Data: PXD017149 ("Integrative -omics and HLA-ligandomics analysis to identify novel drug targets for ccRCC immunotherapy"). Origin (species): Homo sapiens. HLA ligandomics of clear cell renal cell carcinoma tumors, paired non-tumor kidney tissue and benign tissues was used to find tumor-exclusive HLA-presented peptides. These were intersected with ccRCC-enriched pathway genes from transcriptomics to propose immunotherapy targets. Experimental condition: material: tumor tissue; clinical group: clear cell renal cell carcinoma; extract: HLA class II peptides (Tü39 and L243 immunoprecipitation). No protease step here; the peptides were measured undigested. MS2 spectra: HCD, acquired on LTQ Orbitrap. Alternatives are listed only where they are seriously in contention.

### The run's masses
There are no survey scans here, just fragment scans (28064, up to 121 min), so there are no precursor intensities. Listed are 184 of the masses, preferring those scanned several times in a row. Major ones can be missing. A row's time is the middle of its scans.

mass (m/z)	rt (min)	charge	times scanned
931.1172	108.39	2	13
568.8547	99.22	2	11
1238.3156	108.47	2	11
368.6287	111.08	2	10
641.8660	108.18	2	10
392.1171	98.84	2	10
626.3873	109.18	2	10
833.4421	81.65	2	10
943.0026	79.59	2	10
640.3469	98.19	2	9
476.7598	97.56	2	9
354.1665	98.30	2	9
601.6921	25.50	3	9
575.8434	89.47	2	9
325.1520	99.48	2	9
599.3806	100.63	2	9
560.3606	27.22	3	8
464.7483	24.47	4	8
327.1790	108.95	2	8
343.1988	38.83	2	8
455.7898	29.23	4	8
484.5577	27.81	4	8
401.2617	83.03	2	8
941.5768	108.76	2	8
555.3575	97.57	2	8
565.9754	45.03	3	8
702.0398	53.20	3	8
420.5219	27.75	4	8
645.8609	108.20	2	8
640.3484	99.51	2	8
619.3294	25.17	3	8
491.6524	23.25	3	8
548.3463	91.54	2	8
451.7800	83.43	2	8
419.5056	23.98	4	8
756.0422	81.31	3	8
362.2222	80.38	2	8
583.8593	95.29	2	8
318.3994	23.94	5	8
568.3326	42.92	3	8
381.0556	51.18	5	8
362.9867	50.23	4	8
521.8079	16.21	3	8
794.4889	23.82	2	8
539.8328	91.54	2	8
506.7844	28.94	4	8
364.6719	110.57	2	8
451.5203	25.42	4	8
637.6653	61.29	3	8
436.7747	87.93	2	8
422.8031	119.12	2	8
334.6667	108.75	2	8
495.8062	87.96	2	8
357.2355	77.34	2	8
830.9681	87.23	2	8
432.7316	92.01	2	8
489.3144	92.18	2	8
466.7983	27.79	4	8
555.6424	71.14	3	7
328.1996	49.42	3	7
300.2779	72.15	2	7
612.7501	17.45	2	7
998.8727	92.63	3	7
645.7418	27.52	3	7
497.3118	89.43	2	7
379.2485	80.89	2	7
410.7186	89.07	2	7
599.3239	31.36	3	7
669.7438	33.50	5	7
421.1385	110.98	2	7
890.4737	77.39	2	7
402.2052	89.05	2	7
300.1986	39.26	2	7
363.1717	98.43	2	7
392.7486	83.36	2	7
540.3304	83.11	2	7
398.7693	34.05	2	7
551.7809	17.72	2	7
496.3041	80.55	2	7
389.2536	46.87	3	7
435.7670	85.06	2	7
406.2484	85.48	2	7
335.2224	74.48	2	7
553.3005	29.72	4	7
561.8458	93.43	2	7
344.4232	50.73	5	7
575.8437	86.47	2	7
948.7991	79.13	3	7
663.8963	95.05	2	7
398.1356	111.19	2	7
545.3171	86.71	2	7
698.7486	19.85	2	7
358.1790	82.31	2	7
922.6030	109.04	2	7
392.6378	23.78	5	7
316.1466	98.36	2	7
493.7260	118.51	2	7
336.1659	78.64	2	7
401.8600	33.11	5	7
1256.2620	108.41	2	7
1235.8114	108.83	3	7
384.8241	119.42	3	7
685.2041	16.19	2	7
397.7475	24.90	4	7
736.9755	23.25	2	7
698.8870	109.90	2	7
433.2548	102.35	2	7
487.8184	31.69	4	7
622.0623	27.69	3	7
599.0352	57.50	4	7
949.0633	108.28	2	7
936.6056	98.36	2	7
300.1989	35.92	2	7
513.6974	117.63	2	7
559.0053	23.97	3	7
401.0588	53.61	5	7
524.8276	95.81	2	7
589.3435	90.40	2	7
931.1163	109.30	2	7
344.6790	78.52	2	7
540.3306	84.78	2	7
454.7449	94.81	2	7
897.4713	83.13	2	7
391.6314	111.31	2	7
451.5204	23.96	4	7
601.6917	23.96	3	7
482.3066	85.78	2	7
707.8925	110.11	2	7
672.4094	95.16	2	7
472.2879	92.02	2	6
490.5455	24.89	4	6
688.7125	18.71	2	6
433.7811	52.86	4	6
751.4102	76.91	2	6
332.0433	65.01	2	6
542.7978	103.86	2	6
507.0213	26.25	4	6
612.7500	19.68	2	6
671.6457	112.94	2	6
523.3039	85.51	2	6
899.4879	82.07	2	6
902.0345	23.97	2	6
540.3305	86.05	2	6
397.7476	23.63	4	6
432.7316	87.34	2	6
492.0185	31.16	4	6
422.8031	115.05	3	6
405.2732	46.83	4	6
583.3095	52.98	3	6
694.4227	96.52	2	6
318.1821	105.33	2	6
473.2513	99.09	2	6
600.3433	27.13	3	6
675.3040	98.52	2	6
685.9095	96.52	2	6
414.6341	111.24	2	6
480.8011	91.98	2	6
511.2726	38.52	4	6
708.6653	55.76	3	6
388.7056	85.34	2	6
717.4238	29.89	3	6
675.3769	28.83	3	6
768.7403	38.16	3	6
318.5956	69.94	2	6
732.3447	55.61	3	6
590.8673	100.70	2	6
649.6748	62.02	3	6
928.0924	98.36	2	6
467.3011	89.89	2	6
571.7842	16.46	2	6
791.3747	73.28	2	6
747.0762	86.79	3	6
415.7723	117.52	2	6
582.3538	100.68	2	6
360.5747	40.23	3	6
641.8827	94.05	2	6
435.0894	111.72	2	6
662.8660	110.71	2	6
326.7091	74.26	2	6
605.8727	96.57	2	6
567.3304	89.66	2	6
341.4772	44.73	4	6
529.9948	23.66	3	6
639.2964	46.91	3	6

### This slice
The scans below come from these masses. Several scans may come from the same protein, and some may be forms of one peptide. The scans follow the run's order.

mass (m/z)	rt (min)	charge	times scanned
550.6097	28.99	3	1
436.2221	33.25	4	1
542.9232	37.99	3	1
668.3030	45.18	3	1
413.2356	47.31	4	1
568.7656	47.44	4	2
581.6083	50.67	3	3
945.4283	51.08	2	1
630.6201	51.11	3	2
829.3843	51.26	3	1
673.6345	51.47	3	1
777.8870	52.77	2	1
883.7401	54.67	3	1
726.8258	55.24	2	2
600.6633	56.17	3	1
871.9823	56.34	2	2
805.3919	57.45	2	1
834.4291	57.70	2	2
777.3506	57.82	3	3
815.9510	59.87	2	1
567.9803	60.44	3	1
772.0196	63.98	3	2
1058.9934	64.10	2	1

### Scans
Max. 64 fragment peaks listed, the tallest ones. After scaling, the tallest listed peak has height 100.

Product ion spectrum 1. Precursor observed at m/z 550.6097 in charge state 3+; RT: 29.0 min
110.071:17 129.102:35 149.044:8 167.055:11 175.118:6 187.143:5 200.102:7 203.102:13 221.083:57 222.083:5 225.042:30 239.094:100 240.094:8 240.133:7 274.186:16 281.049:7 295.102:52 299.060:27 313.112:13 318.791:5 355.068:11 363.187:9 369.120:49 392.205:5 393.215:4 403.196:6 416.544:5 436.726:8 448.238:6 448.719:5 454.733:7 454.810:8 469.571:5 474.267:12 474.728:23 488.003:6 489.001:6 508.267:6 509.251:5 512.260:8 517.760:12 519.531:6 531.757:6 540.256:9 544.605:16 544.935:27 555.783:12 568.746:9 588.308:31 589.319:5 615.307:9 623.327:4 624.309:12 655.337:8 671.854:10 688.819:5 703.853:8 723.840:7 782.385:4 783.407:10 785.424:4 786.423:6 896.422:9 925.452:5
ID: [Gln->pyro-Glu]-QKYHTINGHNAEVR (99%)
Source protein: Heterogeneous nuclear ribonucleoproteins A2/B1 (HNRNPA2B1, P22626)
Interpreted peaks: imm(H) = 110.071; y1 = 175.118; b2 = 240.133; y2 = 274.186; y6²⁺ = 363.187; b3 = 403.196; y11³⁺ = 416.544; y8²⁺ = 448.719; y4 = 474.267; a4 = 512.260; b9²⁺ = 531.757; b4 = 540.256; p-H2O³⁺ = 544.605; p-NH3³⁺ = 544.935; y10²⁺ = 555.783; y5 = 588.308; y11-H2O²⁺ = 615.307; b12²⁺ = 688.819; y7 = 782.385; y8 = 896.422; b8 = 925.452

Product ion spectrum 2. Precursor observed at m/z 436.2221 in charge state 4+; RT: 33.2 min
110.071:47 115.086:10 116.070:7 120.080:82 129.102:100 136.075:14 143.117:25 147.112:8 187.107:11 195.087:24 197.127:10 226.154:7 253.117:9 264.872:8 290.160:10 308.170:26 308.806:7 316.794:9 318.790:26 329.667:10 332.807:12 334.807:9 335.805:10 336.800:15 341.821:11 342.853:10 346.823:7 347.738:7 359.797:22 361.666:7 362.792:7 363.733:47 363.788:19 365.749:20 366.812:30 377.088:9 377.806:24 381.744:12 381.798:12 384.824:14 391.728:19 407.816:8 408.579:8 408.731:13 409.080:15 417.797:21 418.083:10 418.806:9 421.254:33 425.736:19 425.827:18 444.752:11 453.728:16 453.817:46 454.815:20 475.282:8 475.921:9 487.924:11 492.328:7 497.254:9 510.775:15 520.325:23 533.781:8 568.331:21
ID: HGLLVKQEDM[Oxidation]KGHFS (90%)
Source protein: Alpha-2-macroglobulin (A2M, P01023)
Interpreted peaks: imm(H) = 110.071; imm(F) = 120.080; b2 = 195.087; y2 = 253.117; b3-H2O = 290.160; b3 = 308.170; y6-CH4SO²⁺ = 329.667; y6²⁺ = 361.666; b4 = 421.254; b8-NH3²⁺ = 444.752; a5 = 492.328; b13³⁺ = 497.254; b9²⁺ = 510.775; b5 = 520.325

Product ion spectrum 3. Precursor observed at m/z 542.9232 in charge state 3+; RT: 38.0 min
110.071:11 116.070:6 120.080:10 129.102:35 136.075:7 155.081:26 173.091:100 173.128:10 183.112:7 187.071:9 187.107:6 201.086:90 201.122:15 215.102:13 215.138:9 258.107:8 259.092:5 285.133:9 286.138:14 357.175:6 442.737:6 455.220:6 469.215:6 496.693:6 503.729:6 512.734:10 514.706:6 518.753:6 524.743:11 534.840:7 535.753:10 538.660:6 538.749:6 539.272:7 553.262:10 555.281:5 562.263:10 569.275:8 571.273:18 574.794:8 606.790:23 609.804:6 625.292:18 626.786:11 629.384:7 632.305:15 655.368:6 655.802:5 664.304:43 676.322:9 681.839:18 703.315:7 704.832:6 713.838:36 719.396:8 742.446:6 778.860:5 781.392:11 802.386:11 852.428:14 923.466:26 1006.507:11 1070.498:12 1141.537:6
ID: AEVDAAM[Oxidation]AARPHSIDG (99%)
Source protein: Heterogeneous nuclear ribonucleoproteins A2/B1 (HNRNPA2B1, P22626)
Interpreted peaks: imm(H) = 110.071; a2 = 173.091; internal-SI-CO = 173.128; internal-SI-H2O = 183.112; internal-DA = 187.071; internal-VD-CO = 187.107; b2 = 201.086; internal-SI = 201.122; internal-VD = 215.102; internal-DAA = 258.107; y3-H2O = 286.138; internal-VDAA = 357.175; y10²⁺ = 535.753; y11-CH4SO²⁺ = 539.272; y11-H2O²⁺ = 562.263; y11²⁺ = 571.273; y12-CH4SO²⁺ = 574.794; y12²⁺ = 606.790; y6 = 625.292; y13-CH4SO²⁺ = 632.305; y13²⁺ = 664.304; y14-CH4SO²⁺ = 681.839; y14-H2O²⁺ = 704.832; y14²⁺ = 713.838; y7 = 781.392; y8 = 852.428; y9 = 923.466; y10-CH4SO = 1006.507; y10 = 1070.498; y11 = 1141.537

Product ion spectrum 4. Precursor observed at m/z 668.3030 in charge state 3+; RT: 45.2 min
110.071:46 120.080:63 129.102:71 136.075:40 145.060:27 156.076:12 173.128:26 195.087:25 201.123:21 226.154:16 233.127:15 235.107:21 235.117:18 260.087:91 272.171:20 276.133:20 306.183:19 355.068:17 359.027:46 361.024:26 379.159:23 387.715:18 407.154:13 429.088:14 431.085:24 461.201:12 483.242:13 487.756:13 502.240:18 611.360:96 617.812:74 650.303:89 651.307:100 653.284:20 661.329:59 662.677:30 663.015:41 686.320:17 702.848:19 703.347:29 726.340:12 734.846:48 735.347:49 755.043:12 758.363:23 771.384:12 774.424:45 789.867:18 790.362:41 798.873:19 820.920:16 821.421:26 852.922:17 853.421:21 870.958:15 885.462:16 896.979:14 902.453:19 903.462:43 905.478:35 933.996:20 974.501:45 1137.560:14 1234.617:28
ID: SGDFQM[Oxidation]SPYAEYPKNPR (99%)
Source protein: Protein HEG homolog 1 (HEG1, Q9ULI3)
Interpreted peaks: imm(F) = 120.080; imm(Y) = 136.075; b2 = 145.060; internal-PK = 226.154; internal-YA = 235.107; b3 = 260.087; y2 = 272.171; internal-FQ = 276.133; y5²⁺ = 306.183; a4 = 379.159; y6²⁺ = 387.715; b4 = 407.154; internal-PYAE = 461.201; y8²⁺ = 487.756; y5 = 611.360; y10²⁺ = 617.812; y11²⁺ = 661.329; y12-CH4SO²⁺ = 702.848; y12-CH4SO²⁺ isotope = 703.347; y12²⁺ = 734.846; y12²⁺ isotope = 735.347; y6 = 774.424; y13-H2O²⁺ = 789.867; y13-NH3²⁺ = 790.362; y13²⁺ = 798.873; y7-H2O = 885.462; y7 = 903.462; y8 = 974.501; y9 = 1137.560; y10 = 1234.617

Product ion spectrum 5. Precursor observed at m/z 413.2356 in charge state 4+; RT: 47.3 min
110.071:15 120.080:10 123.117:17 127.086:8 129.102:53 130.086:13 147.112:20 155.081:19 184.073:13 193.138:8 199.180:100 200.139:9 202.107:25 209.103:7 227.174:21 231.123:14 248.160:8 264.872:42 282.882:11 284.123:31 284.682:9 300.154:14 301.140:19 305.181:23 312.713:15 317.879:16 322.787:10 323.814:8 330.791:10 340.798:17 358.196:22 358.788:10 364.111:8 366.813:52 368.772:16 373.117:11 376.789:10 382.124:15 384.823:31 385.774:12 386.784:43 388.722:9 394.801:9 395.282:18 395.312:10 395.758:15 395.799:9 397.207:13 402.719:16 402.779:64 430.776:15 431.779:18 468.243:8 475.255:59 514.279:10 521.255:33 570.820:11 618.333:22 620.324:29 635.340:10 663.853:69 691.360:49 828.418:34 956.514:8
ID: LLPGELAKHAVSEGTK (99%)
Source protein: Histone H2B type 1-C/E/F/G/I (H2BC4, P62807) (or a close relative)
Interpreted peaks: imm(H) = 110.071; y1-H2O = 129.102; y1-NH3 = 130.086; y1 = 147.112; a2 = 199.180; y4-NH3²⁺ = 209.103; b2 = 227.174; y2 = 248.160; internal-PGE = 284.123; internal-GEL = 300.154; y3 = 305.181; internal-LPGE = 397.207; internal-PGELA = 468.243; y14³⁺ = 475.255; y10²⁺ = 514.279; y5 = 521.255; y11²⁺ = 570.820; y6 = 620.324; y12²⁺ = 635.340; y13²⁺ = 663.853; y7 = 691.360; y8 = 828.418; y9 = 956.514

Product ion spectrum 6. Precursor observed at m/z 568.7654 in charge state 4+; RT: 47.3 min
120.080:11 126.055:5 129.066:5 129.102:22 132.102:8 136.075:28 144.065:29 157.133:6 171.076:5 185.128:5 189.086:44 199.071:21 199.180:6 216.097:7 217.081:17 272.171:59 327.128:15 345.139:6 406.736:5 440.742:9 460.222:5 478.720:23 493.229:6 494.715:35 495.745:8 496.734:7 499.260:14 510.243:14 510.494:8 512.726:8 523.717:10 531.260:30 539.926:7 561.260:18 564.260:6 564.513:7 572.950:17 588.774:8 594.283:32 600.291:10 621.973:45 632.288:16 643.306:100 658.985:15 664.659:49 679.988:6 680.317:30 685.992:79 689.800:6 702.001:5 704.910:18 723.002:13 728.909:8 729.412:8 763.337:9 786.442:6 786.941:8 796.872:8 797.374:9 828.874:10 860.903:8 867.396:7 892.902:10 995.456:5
ID: DTQFVRFDSDAASQRM[Oxidation]EPR (99%)
Source protein: HLA class I histocompatibility antigen, A alpha chain (HLA-A, P04439)
Interpreted peaks: imm(F) = 120.080; a2 = 189.086; b2-H2O = 199.071; internal-SQ = 216.097; b2 = 217.081; y2 = 272.171; b3-H2O = 327.128; b3 = 345.139; y7²⁺ = 460.222; y8²⁺ = 495.745; y9-CH4SO²⁺ = 499.260; y9²⁺ = 531.260; y14³⁺ = 561.260; p-H2O⁴⁺ = 564.260; p-H2O⁴⁺ isotope = 564.513; y10²⁺ = 588.774; y15³⁺ = 594.283; y11-CH4SO²⁺ = 600.291; y11²⁺ = 632.288; y16³⁺ = 643.306; y17³⁺ = 685.992; y12²⁺ = 689.800; y13²⁺ = 763.337

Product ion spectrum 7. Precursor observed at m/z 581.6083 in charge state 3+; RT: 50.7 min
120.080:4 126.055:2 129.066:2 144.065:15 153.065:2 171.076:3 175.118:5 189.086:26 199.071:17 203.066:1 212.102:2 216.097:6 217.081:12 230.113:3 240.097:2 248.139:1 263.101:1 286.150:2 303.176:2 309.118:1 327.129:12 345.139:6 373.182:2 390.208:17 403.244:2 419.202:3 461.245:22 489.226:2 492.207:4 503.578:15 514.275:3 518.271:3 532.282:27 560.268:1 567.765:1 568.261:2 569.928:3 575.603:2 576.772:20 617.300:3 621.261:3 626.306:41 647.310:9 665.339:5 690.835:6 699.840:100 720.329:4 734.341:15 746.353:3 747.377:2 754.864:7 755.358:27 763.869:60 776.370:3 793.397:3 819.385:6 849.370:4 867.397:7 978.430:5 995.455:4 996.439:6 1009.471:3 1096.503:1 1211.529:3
ID: DTQFVRFDSDAASQR (99%)
Source protein: HLA class I histocompatibility antigen, A alpha chain (HLA-A, P04439)
Interpreted peaks: imm(F) = 120.080; y1 = 175.118; a2 = 189.086; b2-H2O = 199.071; internal-DS = 203.066; internal-TQ-H2O = 212.102; internal-SQ = 216.097; b2 = 217.081; internal-TQ = 230.113; internal-FD = 263.101; y2-NH3 = 286.150; y2 = 303.176; b3-H2O = 327.129; b3 = 345.139; y3-NH3 = 373.182; y3 = 390.208; internal-FVR = 403.244; internal-RFD = 419.202; y4 = 461.245; b4 = 492.207; y5-H2O = 514.275; internal-VRFD = 518.271; y5 = 532.282; y10-H2O²⁺ = 567.765; y10-NH3²⁺ = 568.261; p-H2O³⁺ = 575.603; y10²⁺ = 576.772; y11-H2O²⁺ = 617.300; y11²⁺ = 626.306; y6 = 647.310; y12-H2O²⁺ = 690.835; y12²⁺ = 699.840; y7 = 734.341; b6 = 747.377; y13-H2O²⁺ = 754.864; y13-NH3²⁺ = 755.358; y13²⁺ = 763.869; y8 = 849.370; y9-H2O = 978.430; y9 = 996.439; b8 = 1009.471; b9 = 1096.503; b10 = 1211.529

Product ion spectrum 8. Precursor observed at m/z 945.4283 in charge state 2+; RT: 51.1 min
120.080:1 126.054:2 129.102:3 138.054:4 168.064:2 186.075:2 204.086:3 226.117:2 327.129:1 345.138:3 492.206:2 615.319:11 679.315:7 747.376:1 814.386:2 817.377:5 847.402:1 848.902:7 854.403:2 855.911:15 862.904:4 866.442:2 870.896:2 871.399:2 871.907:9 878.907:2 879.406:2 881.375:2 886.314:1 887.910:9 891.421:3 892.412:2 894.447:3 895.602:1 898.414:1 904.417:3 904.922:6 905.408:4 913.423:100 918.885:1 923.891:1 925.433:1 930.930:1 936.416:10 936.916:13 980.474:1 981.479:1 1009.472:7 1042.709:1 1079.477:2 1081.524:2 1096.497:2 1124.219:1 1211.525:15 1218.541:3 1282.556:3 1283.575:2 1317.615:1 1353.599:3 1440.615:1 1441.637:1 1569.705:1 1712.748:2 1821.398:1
Compared with scan 7, the neutral mass is about 147.04 Da heavier. Recurring here: scan 7's b3, b4, b6, b8, b9 and b10. Shifted by that mass: that scan's y5 to 679.315 (y6 here), y7 to 881.375 (y8 here).
ID: DTQFVRFDSDAASQRM[Oxidation] (99%)
Source protein: HLA class I histocompatibility antigen, A alpha chain (HLA-A, P04439)
Interpreted peaks: imm(F) = 120.080; b3-H2O = 327.129; b3 = 345.138; b4 = 492.206; y6-CH4SO = 615.319; y6 = 679.315; b6 = 747.376; y8-CH4SO = 817.377; y15-CH4SO²⁺ = 855.911; b15²⁺ = 862.904; a7 = 866.442; y15-H2O²⁺ = 878.907; y15-NH3²⁺ = 879.406; y8 = 881.375; y15²⁺ = 887.910; b7 = 894.447; p-CH4SO²⁺ = 913.423; p-H2O²⁺ = 936.416; p-NH3²⁺ = 936.916; a8 = 981.479; b8 = 1009.472; b9-NH3 = 1079.477; b9 = 1096.497; b10 = 1211.525; b11 = 1282.556; b12 = 1353.599; b13 = 1440.615

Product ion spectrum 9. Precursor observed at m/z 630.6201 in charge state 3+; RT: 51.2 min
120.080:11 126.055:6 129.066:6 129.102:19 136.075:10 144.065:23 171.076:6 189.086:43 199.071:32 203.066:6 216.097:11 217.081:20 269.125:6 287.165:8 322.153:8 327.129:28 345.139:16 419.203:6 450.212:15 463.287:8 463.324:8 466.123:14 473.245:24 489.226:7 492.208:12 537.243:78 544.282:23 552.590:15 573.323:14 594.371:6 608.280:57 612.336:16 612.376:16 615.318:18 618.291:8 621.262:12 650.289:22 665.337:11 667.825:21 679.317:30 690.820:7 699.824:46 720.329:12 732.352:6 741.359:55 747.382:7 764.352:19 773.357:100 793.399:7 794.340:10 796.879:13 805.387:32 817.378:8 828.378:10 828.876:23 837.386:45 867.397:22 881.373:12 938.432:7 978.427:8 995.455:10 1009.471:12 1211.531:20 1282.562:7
The same neutral mass as scan 8, at another charge and at about the same time. Recurring here: scan 8's b3, b4, b6, b8, b10, b11, y6 and y8.
ID: DTQFVRFDSDAASQRM[Oxidation] (99%)
Source protein: HLA class I histocompatibility antigen, A alpha chain (HLA-A, P04439)
Interpreted peaks: imm(F) = 120.080; a2 = 189.086; b2-H2O = 199.071; internal-DS = 203.066; internal-SQ = 216.097; b2 = 217.081; y4²⁺ = 269.125; y2 = 322.153; b3-H2O = 327.129; b3 = 345.139; internal-RFD = 419.203; y3 = 450.212; y4-CH4SO = 473.245; b4 = 492.208; y4 = 537.243; y5-CH4SO = 544.282; y5 = 608.280; y6-CH4SO = 615.318; y11-CH4SO²⁺ = 618.291; y11²⁺ = 650.289; y12-CH4SO²⁺ = 667.825; y6 = 679.317; y12-H2O²⁺ = 690.820; y12²⁺ = 699.824; y13-CH4SO²⁺ = 741.359; b6 = 747.382; y13-H2O²⁺ = 764.352; y13²⁺ = 773.357; y7 = 794.340; y14-CH4SO²⁺ = 805.387; y8-CH4SO = 817.378; y14-H2O²⁺ = 828.378; y14-NH3²⁺ = 828.876; y14²⁺ = 837.386; y8 = 881.373; b8 = 1009.471; b10 = 1211.531; b11 = 1282.562

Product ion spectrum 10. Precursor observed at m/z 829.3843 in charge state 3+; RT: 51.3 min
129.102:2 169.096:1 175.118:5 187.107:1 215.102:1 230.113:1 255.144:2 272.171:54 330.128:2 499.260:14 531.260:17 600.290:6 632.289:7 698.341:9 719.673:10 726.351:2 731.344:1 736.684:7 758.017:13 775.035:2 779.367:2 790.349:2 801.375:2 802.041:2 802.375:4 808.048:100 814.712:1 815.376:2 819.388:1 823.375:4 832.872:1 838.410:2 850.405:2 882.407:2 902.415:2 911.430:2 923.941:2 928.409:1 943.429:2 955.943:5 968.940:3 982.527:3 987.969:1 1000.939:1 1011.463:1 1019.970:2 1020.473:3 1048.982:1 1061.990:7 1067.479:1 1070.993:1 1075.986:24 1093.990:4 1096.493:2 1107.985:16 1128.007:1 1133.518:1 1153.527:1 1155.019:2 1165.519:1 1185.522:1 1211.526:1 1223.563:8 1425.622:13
Compared with scan 6, the neutral mass is about 214.10 Da heavier. The peaks in common include scan 6's y2, y9²⁺ and y11²⁺.
ID: VDDTQFVRFDSDAASQRM[Oxidation]EPR (90%)
Source protein: HLA class I histocompatibility antigen, A alpha chain (HLA-A, P04439)
Interpreted peaks: y1 = 175.118; a2 = 187.107; b2 = 215.102; internal-AAS = 230.113; y2-NH3 = 255.144; y2 = 272.171; b3 = 330.128; y9-CH4SO²⁺ = 499.260; y9²⁺ = 531.260; y11-CH4SO²⁺ = 600.290; y11²⁺ = 632.289; y18³⁺ = 719.673; y19³⁺ = 758.017; p-CH4SO³⁺ = 808.048; y6-NH3 = 815.376; p-H2O³⁺ = 823.375; y14-NH3²⁺ = 832.872; y15-NH3²⁺ = 882.407; y7-NH3 = 902.415; y16-NH3²⁺ = 955.943; y17-NH3²⁺ = 1019.970; y17-NH3²⁺ isotope = 1020.473; b19²⁺ = 1107.985; y19-NH3²⁺ = 1128.007; y20-NH3²⁺ = 1185.522; b10 = 1223.563; b12 = 1425.622

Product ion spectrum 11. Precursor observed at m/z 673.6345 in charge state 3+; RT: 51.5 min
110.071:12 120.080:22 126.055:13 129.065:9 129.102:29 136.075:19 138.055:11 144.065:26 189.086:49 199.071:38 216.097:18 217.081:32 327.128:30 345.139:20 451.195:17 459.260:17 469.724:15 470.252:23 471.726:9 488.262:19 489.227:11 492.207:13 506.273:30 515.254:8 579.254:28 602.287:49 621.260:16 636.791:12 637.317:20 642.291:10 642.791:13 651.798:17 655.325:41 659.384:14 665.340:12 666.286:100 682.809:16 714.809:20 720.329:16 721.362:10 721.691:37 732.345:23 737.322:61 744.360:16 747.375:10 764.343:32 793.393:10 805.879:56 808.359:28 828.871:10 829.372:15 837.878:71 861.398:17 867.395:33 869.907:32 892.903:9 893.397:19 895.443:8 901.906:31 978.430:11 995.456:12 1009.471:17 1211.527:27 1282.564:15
Against scan 8, this peptide measures about 129.04 Da heavier. The peaks in common include scan 8's b3, b4, b6, b8, b10 and b11. Shifted by that mass: that scan's y6 to 808.359 (y7 here).
ID: DTQFVRFDSDAASQRM[Oxidation]E (99%)
Source protein: HLA class I histocompatibility antigen, A alpha chain (HLA-A, P04439)
Interpreted peaks: imm(F) = 120.080; a2 = 189.086; b2-H2O = 199.071; internal-SQ = 216.097; b2 = 217.081; b3-H2O = 327.128; b3 = 345.139; y3 = 451.195; b4 = 492.207; y4-CH4SO = 515.254; y4 = 579.254; y5-CH4SO = 602.287; y5 = 666.286; y12-CH4SO²⁺ = 682.809; y12²⁺ = 714.809; y13-CH4SO²⁺ = 732.345; y6 = 737.322; y7-CH4SO = 744.360; b6 = 747.375; y13²⁺ = 764.343; y14-CH4SO²⁺ = 805.879; y7 = 808.359; y14-H2O²⁺ = 828.871; y14-NH3²⁺ = 829.372; y14²⁺ = 837.878; y15-CH4SO²⁺ = 869.907; y15-H2O²⁺ = 892.903; y15-NH3²⁺ = 893.397; y15²⁺ = 901.906; b8 = 1009.471; b10 = 1211.527; b11 = 1282.564

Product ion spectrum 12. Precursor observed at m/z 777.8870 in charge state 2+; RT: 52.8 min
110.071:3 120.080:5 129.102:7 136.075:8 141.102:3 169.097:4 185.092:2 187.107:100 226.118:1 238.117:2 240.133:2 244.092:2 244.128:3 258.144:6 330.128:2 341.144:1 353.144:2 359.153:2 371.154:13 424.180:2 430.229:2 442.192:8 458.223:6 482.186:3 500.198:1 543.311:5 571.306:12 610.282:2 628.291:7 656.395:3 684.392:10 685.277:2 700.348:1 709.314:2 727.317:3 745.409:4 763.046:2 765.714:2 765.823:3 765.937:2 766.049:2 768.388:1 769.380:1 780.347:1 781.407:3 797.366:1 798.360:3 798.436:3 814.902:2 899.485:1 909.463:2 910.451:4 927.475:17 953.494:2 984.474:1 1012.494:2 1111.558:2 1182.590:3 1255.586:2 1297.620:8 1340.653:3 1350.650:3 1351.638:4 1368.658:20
ID: KDDVILNEPSADAPA (99%)
Source protein: Integral membrane protein 2B (ITM2B, Q9Y287)
Interpreted peaks: y2-H2O = 169.097; internal-PS = 185.092; y2 = 187.107; b2-H2O = 226.118; y3-H2O = 240.133; internal-NE = 244.092; b2 = 244.128; y3 = 258.144; internal-DDV = 330.128; b3-H2O = 341.144; b3 = 359.153; internal-PSAD = 371.154; a4 = 430.229; internal-PSADA = 442.192; b4 = 458.223; a5 = 543.311; b5 = 571.306; y7-H2O = 610.282; y7 = 628.291; a6 = 656.395; b6 = 684.392; b7-NH3 = 781.407; b7 = 798.436; a8 = 899.485; b8-H2O = 909.463; b8-NH3 = 910.451; b8 = 927.475; b10 = 1111.558; b11 = 1182.590; b12 = 1297.620; b13-H2O = 1350.650; b13-NH3 = 1351.638; b13 = 1368.658

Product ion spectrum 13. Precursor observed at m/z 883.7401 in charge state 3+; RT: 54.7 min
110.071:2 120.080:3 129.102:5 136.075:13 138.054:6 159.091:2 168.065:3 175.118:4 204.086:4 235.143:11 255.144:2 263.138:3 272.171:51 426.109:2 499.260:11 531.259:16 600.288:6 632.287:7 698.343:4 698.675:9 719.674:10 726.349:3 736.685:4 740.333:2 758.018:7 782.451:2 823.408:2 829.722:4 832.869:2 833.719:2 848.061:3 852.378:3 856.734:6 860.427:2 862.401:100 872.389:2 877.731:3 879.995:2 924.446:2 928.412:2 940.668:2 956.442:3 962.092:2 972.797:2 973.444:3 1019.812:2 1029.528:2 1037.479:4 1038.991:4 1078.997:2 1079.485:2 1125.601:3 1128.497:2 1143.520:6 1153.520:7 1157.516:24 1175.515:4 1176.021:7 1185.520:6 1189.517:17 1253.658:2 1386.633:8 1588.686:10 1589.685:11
Relative to scan 10, this peptide measures about 163.07 Da heavier. The peaks in common include that scan's y1, y2, y9²⁺, y11²⁺ and y19³⁺. Moved by the same mass, divided by the ion's charge: scan 10's b10 to 1386.633 (b11 here), b12 to 1588.686 (b13 here), b19²⁺ to 1189.517 (b20²⁺ here).
ID: YVDDTQFVRFDSDAASQRM[Oxidation]EPR (90%)
Source protein: HLA class I histocompatibility antigen, A alpha chain (HLA-A, P04439)
Interpreted peaks: imm(F) = 120.080; imm(Y) = 136.075; y1 = 175.118; a2 = 235.143; y2-NH3 = 255.144; b2 = 263.138; y2 = 272.171; y9-CH4SO²⁺ = 499.260; y9²⁺ = 531.259; y11-CH4SO²⁺ = 600.288; y11²⁺ = 632.287; y19³⁺ = 758.018; y14-NH3²⁺ = 832.869; p-CH4SO³⁺ = 862.401; p-H2O³⁺ = 877.731; y18²⁺ = 1078.997; y20-NH3²⁺ = 1185.520; b20²⁺ = 1189.517; b11 = 1386.633; b13 = 1588.686; b13 isotope = 1589.685

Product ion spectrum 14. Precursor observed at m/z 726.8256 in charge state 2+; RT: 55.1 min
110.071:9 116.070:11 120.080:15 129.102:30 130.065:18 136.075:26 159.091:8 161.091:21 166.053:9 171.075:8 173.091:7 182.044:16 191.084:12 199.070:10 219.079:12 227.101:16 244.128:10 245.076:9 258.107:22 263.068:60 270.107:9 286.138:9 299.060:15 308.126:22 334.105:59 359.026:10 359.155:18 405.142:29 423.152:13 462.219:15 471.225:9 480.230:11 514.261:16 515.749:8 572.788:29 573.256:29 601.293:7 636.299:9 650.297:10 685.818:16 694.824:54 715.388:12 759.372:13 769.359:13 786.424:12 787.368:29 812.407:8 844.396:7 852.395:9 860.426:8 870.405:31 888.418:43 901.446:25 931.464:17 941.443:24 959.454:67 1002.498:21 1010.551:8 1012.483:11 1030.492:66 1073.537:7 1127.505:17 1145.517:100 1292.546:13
ID: EDLRSWTAADM[Oxidation]AA (99%)
Source protein: HLA class I histocompatibility antigen, A alpha chain (HLA-A, P04439) (or a close relative)
Interpreted peaks: imm(W) = 159.091; y2 = 161.091; internal-TA = 173.091; internal-M[Oxidation]A-CO = 191.084; internal-M[Oxidation]A = 219.079; y3-CH4SO = 244.128; b2 = 245.076; internal-AAD = 258.107; internal-DM[Oxidation] = 263.068; y3 = 308.126; internal-ADM[Oxidation] = 334.105; y4-CH4SO = 359.155; y4-H2O = 405.142; y4 = 423.152; b8-H2O²⁺ = 471.225; b8²⁺ = 480.230; b4 = 514.261; b9²⁺ = 515.749; b5 = 601.293; p-CH4SO²⁺ = 694.824; a6 = 759.372; b6-H2O = 769.359; b6 = 787.368; a7 = 860.426; b7-H2O = 870.405; b7 = 888.418; a8 = 931.464; b8-H2O = 941.443; b8 = 959.454; a9 = 1002.498; b9-H2O = 1012.483; b9 = 1030.492; b10-H2O = 1127.505; b10 = 1145.517; b11 = 1292.546

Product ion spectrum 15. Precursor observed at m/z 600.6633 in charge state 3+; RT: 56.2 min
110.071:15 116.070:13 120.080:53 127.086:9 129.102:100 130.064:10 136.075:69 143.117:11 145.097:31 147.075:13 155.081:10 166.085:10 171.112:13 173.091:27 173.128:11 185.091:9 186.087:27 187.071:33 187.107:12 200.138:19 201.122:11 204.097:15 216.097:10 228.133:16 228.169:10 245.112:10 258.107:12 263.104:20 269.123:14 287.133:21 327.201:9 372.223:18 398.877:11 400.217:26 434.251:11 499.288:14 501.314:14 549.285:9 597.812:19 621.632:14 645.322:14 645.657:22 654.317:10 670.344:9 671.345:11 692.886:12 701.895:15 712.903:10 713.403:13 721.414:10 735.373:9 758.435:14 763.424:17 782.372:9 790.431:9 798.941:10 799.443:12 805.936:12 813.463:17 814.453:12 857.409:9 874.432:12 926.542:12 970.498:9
ID: ATNIVKWITKQQNAQG (99%)
Source protein: Alpha-2-macroglobulin (A2M, P01023)
Interpreted peaks: a2 = 145.097; b2-H2O = 155.081; b2 = 173.091; y2-H2O = 186.087; y2-NH3 = 187.071; y2 = 204.097; y3-NH3 = 258.107; b3-H2O = 269.123; b3 = 287.133; internal-NIV = 327.201; a4 = 372.223; b4 = 400.217; b5 = 499.288; b13²⁺ = 763.424; b14-NH3²⁺ = 790.431; b14²⁺ = 798.941; b14²⁺ isotope = 799.443; y14-NH3²⁺ = 805.936; b7 = 813.463; y14²⁺ = 814.453; y8-NH3 = 857.409; y8 = 874.432; b8 = 926.542; y9-NH3 = 970.498

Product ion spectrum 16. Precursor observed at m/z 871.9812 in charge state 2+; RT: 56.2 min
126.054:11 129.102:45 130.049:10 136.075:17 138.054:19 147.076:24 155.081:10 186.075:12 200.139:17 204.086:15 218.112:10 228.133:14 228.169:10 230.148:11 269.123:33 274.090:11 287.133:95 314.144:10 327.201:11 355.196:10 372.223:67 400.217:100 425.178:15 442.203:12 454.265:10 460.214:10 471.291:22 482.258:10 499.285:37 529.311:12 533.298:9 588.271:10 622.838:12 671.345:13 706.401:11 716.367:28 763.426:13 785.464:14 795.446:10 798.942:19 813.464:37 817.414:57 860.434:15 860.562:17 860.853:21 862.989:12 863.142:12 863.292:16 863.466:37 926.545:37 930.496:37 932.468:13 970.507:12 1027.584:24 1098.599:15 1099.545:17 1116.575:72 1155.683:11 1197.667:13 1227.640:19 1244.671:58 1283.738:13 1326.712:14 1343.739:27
Relative to scan 15, this peptide measures about 57.02 Da lighter. Shared peaks include scan 15's b3, b4, b5, b7, b8, b13²⁺ and b14²⁺. Moved by the same mass: scan 15's y2 to 147.076 (y1 here), y8 to 817.414 (y7 here).
ID: ATNIVKWITKQQNAQ (99%)
Source protein: Alpha-2-macroglobulin (A2M, P01023)
Interpreted peaks: y1-NH3 = 130.049; y1 = 147.076; b2-H2O = 155.081; internal-NI-CO = 200.139; y2 = 218.112; internal-NI = 228.133; internal-VK = 228.169; internal-TK = 230.148; b3-H2O = 269.123; b3 = 287.133; y3-H2O = 314.144; internal-NIV = 327.201; a4 = 372.223; b4 = 400.217; y4-H2O = 442.203; y4 = 460.214; a5 = 471.291; b5-NH3 = 482.258; b5 = 499.285; internal-KWIT = 529.311; y5 = 588.271; y10²⁺ = 622.838; b12²⁺ = 706.401; y6 = 716.367; b13²⁺ = 763.426; a7 = 785.464; b7-H2O = 795.446; b14²⁺ = 798.942; b7 = 813.464; y7 = 817.414; p-NH3²⁺ = 863.466; b8 = 926.545; y8 = 930.496; b9 = 1027.584; y9-NH3 = 1099.545; y9 = 1116.575; b10 = 1155.683; y10-NH3 = 1227.640; y10 = 1244.671; b11 = 1283.738; y11-NH3 = 1326.712; y11 = 1343.739

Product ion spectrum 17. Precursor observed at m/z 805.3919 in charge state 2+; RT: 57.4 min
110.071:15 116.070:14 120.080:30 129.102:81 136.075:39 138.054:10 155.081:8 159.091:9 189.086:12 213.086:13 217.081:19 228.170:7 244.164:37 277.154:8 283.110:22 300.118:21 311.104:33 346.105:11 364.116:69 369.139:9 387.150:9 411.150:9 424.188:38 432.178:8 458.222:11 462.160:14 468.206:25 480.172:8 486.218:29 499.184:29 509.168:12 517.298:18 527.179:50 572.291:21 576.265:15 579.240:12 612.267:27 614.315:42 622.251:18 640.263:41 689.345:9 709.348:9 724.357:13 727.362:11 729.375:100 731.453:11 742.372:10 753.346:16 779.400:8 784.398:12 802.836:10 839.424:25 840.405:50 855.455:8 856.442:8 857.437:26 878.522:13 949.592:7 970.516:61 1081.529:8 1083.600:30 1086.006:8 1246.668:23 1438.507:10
ID: SEM[Oxidation]YLIQPDSSVKP (99%)
Source protein: Fibrinogen beta chain (FGB, P02675)
Interpreted peaks: y1 = 116.070; imm(Y) = 136.075; a2 = 189.086; internal-PD = 213.086; b2 = 217.081; internal-VK = 228.170; y2 = 244.164; internal-YL = 277.154; internal-M[Oxidation]Y-CO = 283.110; b3-CH4SO = 300.118; internal-M[Oxidation]Y = 311.104; b3-H2O = 346.105; b3 = 364.116; internal-PDSS = 387.150; internal-M[Oxidation]YL = 424.188; internal-PDSSV = 486.218; a4 = 499.184; b4-H2O = 509.168; y5 = 517.298; b4 = 527.179; b5-CH4SO = 576.265; a5 = 612.267; y6-H2O = 614.315; b5-H2O = 622.251; b5 = 640.263; b6-CH4SO = 689.345; y7 = 729.375; b6 = 753.346; y8-H2O = 839.424; y8-NH3 = 840.405; y8 = 857.437; y9 = 970.516; y10 = 1083.600; y11 = 1246.668

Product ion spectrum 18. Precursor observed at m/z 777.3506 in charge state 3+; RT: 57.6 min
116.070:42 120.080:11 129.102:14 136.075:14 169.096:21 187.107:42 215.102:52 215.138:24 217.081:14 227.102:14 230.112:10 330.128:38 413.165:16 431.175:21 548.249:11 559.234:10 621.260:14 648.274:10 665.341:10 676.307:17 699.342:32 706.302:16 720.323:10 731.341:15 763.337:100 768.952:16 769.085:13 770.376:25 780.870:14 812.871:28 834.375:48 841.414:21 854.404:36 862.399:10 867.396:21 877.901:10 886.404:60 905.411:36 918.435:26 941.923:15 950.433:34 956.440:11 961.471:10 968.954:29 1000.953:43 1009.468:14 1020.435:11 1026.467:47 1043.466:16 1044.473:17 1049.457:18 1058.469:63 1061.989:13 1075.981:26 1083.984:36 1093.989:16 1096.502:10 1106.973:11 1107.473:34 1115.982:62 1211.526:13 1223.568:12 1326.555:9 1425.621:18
Compared with scan 10, this peptide measures about 156.10 Da lighter. The peaks in common include that scan's b2, b3, b10 and b12. Shifted by that mass: that scan's y2 to 116.070 (y1 here).
ID: VDDTQFVRFDSDAASQRM[Oxidation]EP (99%)
Source protein: HLA class I histocompatibility antigen, A alpha chain (HLA-A, P04439)
Interpreted peaks: y1 = 116.070; imm(F) = 120.080; a2 = 187.107; b2 = 215.102; internal-DT = 217.081; y2-H2O = 227.102; internal-TQ = 230.112; b3 = 330.128; b4-H2O = 413.165; b4 = 431.175; y4 = 548.249; b5 = 559.234; y5 = 676.307; y6-CH4SO = 699.342; b6 = 706.302; y6 = 763.337; y7-CH4SO = 770.376; y14-CH4SO²⁺ = 780.870; y14²⁺ = 812.871; y7 = 834.375; y8-CH4SO = 841.414; y15-CH4SO²⁺ = 854.404; y15²⁺ = 886.404; y8 = 905.411; y16-CH4SO²⁺ = 918.435; y16-NH3²⁺ = 941.923; y16²⁺ = 950.433; y9-CH4SO = 956.440; b8 = 961.471; y17-CH4SO²⁺ = 968.954; y17²⁺ = 1000.953; y9 = 1020.435; y18-CH4SO²⁺ = 1026.467; b18²⁺ = 1043.466; y18-H2O²⁺ = 1049.457; y18²⁺ = 1058.469; y19-CH4SO²⁺ = 1083.984; y19-H2O²⁺ = 1106.973; y10 = 1107.473; y19²⁺ = 1115.982; b10 = 1223.568; b12 = 1425.621

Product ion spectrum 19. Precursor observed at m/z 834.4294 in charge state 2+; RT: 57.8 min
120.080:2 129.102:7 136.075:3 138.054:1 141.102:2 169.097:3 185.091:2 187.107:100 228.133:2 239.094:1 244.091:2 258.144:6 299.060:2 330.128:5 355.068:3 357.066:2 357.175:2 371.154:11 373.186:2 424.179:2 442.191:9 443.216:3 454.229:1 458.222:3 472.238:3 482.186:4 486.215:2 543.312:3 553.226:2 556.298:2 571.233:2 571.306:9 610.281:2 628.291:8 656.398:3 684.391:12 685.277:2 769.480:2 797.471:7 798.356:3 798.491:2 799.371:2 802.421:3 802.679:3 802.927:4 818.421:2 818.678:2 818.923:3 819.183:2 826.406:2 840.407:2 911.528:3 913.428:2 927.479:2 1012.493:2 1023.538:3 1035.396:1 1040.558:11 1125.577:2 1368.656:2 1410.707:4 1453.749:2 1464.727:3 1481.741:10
Against scan 12, the neutral mass is about 113.08 Da heavier. The peaks in common include that scan's y2, y3 and y7. Moved by the same mass: that scan's b3 to 472.238 (b4 here), b4 to 571.306 (b5 here), b5 to 684.391 (b6 here), b6 to 797.471 (b7 here), b8 to 1040.558 (b9 here).
ID: IKDDVILNEPSADAPA (99%)
Source protein: Integral membrane protein 2B (ITM2B, Q9Y287)
Interpreted peaks: y2-H2O = 169.097; internal-PS = 185.091; y2 = 187.107; internal-LN = 228.133; internal-NE = 244.091; y3 = 258.144; internal-DDV = 330.128; internal-LNE = 357.175; internal-PSAD = 371.154; internal-PSADA = 442.191; b4-H2O = 454.229; internal-KDDV = 458.222; b4 = 472.238; a5 = 543.312; b5 = 571.306; y7-H2O = 610.281; y7 = 628.291; a6 = 656.398; b6 = 684.391; a7 = 769.480; b7 = 797.471; b9-NH3 = 1023.538; b9 = 1040.558; b13 = 1410.707; a14 = 1453.749; b14-NH3 = 1464.727; b14 = 1481.741

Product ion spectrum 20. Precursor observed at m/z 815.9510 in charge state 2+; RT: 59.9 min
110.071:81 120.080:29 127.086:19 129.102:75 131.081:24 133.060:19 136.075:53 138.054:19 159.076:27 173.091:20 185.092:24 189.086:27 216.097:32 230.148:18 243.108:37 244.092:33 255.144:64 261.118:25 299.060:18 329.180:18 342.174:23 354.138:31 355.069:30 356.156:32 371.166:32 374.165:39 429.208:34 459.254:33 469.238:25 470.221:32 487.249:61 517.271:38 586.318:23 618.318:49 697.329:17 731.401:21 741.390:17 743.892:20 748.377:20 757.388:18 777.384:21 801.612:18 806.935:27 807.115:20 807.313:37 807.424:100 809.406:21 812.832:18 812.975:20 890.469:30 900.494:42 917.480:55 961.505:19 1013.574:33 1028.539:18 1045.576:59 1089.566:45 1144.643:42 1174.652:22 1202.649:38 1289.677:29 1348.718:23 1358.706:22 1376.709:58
ID: SATNIVKWITKQQN (99%)
Source protein: Alpha-2-macroglobulin (A2M, P01023)
Interpreted peaks: a2 = 131.081; y1 = 133.060; b2 = 159.076; internal-AT = 173.091; internal-TN = 216.097; internal-TK = 230.148; y2-H2O = 243.108; y2-NH3 = 244.092; y2 = 261.118; internal-TNI = 329.180; b4-H2O = 356.156; y3-H2O = 371.166; b4 = 374.165; a5 = 459.254; b5-H2O = 469.238; b5-NH3 = 470.221; b5 = 487.249; y4 = 517.271; b6 = 586.318; y5 = 618.318; y6 = 731.401; p-H2O²⁺ = 806.935; b8 = 900.494; y7 = 917.480; b9 = 1013.574; y8-NH3 = 1028.539; y8 = 1045.576; y9 = 1144.643

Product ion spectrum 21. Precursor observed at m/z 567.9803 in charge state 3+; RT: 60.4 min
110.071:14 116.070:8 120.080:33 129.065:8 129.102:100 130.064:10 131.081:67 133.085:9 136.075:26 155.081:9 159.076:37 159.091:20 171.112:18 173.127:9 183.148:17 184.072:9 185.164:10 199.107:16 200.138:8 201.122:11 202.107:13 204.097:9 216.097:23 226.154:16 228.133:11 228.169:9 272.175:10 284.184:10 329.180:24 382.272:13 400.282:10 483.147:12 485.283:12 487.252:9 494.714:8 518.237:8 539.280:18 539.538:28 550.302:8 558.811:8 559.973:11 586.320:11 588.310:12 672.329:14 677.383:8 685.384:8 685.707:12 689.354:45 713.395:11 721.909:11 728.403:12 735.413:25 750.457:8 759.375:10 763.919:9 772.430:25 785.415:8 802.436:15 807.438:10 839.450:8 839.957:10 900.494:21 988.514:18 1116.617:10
Compared with scan 20, this peptide measures about 71.03 Da heavier. Recurring here: that scan's b2, b5, b6 and b8. Moved by the same mass: scan 20's y1 to 204.097 (y2 here), y4 to 588.310 (y5 here), y5 to 689.354 (y6 here), y6 to 802.436 (y7 here), y7 to 988.514 (y8 here).
ID: SATNIVKWITKQQNA (99%)
Source protein: Alpha-2-macroglobulin (A2M, P01023)
Interpreted peaks: a2 = 131.081; b2 = 159.076; imm(W) = 159.091; y2 = 204.097; internal-TNI = 329.180; b5 = 487.252; y9-NH3²⁺ = 550.302; y9²⁺ = 558.811; b6 = 586.320; y5 = 588.310; y6-NH3 = 672.329; b12-NH3²⁺ = 677.383; y6 = 689.354; y12-NH3²⁺ = 713.395; y12²⁺ = 721.909; y13-NH3²⁺ = 763.919; y13²⁺ = 772.430; y7-NH3 = 785.415; y7 = 802.436; b8 = 900.494; y8 = 988.514; y9 = 1116.617

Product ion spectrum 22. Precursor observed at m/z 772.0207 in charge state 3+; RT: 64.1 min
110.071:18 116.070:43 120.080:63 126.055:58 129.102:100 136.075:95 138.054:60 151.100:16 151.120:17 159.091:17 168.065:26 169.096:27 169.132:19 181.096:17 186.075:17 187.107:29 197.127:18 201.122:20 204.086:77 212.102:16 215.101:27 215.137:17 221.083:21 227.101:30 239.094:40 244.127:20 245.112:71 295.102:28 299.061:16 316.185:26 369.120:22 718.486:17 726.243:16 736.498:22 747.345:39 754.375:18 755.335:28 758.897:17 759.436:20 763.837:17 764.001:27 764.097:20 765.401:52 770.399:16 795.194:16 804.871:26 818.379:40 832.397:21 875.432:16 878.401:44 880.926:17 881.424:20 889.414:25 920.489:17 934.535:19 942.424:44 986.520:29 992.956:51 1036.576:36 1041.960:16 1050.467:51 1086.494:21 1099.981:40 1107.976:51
Relative to scan 18, the neutral mass is about 15.99 Da lighter. Shared peaks include that scan's b2 and y1. Shifted by that mass, divided by the ion's charge: that scan's y6 to 747.345, y7 to 818.379, y8 to 889.414, y14²⁺ to 804.871, y15²⁺ to 878.401.
ID: VDDTQFVRFDSDAASQRMEP (99%)
Source protein: HLA class I histocompatibility antigen, A alpha chain (HLA-A, P04439)
Interpreted peaks: y1 = 116.070; imm(F) = 120.080; a2 = 187.107; b2 = 215.101; y2-H2O = 227.101; y2 = 245.112; y6 = 747.345; y13²⁺ = 755.335; y14²⁺ = 804.871; y7 = 818.379; y15²⁺ = 878.401; y8 = 889.414; y16²⁺ = 942.424; y17²⁺ = 992.956; y18-NH3²⁺ = 1041.960; y18²⁺ = 1050.467; b19²⁺ = 1099.981; y19²⁺ = 1107.976

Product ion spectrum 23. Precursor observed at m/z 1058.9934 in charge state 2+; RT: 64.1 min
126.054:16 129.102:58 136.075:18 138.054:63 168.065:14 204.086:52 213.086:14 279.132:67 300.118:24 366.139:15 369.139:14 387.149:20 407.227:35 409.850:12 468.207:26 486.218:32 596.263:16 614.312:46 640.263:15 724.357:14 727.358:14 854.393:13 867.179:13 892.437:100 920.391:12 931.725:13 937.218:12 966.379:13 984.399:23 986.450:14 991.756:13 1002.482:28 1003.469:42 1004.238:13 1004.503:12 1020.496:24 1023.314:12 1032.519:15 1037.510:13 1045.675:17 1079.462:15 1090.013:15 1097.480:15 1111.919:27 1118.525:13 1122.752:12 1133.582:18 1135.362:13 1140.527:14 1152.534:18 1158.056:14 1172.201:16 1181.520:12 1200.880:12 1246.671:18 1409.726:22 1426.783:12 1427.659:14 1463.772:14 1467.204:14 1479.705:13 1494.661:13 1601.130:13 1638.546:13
ID: GGETSEM[Oxidation]YLIQPDSSVKPY (90%)
Source protein: Fibrinogen beta chain (FGB, P02675)
Interpreted peaks: imm(Y) = 136.075; y2 = 279.132; internal-PDS = 300.118; internal-PDSS = 387.149; y3 = 407.227; internal-PDSSV = 486.218; internal-PDSSVK = 614.312; y8 = 892.437; b9-CH4SO = 920.391; b9-H2O = 966.379; b9 = 984.399; y9-H2O = 1002.482; y9-NH3 = 1003.469; y9 = 1020.496; b10-H2O = 1079.462; b10 = 1097.480; y10 = 1133.582; y11 = 1246.671; y12 = 1409.726

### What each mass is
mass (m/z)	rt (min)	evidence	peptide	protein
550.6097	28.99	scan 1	[Gln->pyro-Glu]-QKYHTINGHNAEVR	HNRNPA2B1
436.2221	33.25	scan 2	HGLLVKQEDM[Oxidation]KGHFS	A2M
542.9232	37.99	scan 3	AEVDAAM[Oxidation]AARPHSIDG	HNRNPA2B1
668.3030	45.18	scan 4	SGDFQM[Oxidation]SPYAEYPKNPR	HEG1
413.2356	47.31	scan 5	LLPGELAKHAVSEGTK	H2BC4 (or a close relative)
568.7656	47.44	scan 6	DTQFVRFDSDAASQRM[Oxidation]EPR	HLA-A
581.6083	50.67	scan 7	DTQFVRFDSDAASQR	HLA-A
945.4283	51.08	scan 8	DTQFVRFDSDAASQRM[Oxidation]	HLA-A
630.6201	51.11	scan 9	DTQFVRFDSDAASQRM[Oxidation]	HLA-A
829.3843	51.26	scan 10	VDDTQFVRFDSDAASQRM[Oxidation]EPR	HLA-A
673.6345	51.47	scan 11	DTQFVRFDSDAASQRM[Oxidation]E	HLA-A
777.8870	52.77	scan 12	KDDVILNEPSADAPA	ITM2B
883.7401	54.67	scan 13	YVDDTQFVRFDSDAASQRM[Oxidation]EPR	HLA-A
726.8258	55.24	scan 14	EDLRSWTAADM[Oxidation]AA	HLA-A (or a close relative)
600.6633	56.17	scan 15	ATNIVKWITKQQNAQG	A2M
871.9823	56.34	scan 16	ATNIVKWITKQQNAQ	A2M
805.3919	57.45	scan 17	SEM[Oxidation]YLIQPDSSVKP	FGB
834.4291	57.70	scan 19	IKDDVILNEPSADAPA	ITM2B
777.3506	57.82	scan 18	VDDTQFVRFDSDAASQRM[Oxidation]EP	HLA-A
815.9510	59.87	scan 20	SATNIVKWITKQQN	A2M
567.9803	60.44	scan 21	SATNIVKWITKQQNA	A2M
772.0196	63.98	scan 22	VDDTQFVRFDSDAASQRMEP	HLA-A
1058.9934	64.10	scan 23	GGETSEM[Oxidation]YLIQPDSSVKPY	FGB

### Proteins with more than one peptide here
- Scans 1 and 3: 2 peptides of Heterogeneous nuclear ribonucleoproteins A2/B1 (HNRNPA2B1, P22626). These scans cover residues 73-88 and 172-185 of its 353 residues.
- Scans 2, 15, 16, 20 and 21: 5 peptides of Alpha-2-macroglobulin (A2M, P01023). These scans cover residues 511-525 and 1230-1246 of its 1474 residues.
- Scans 6, 7, 8, 9, 10, 11, 13, 14, 18 and 22: 8 peptides of HLA class I histocompatibility antigen, A alpha chain (HLA-A, P04439). These scans cover residues 51-72 and 152-164 of its 365 residues. 1 of the peptides could also come from a close relative.
- Scans 12 and 19: 2 peptides of Integral membrane protein 2B (ITM2B, Q9Y287). These scans cover residues 94-109 of its 266 residues.
- Scans 17 and 23: 2 peptides of Fibrinogen beta chain (FGB, P02675). These scans cover residues 248-266 of its 491 residues.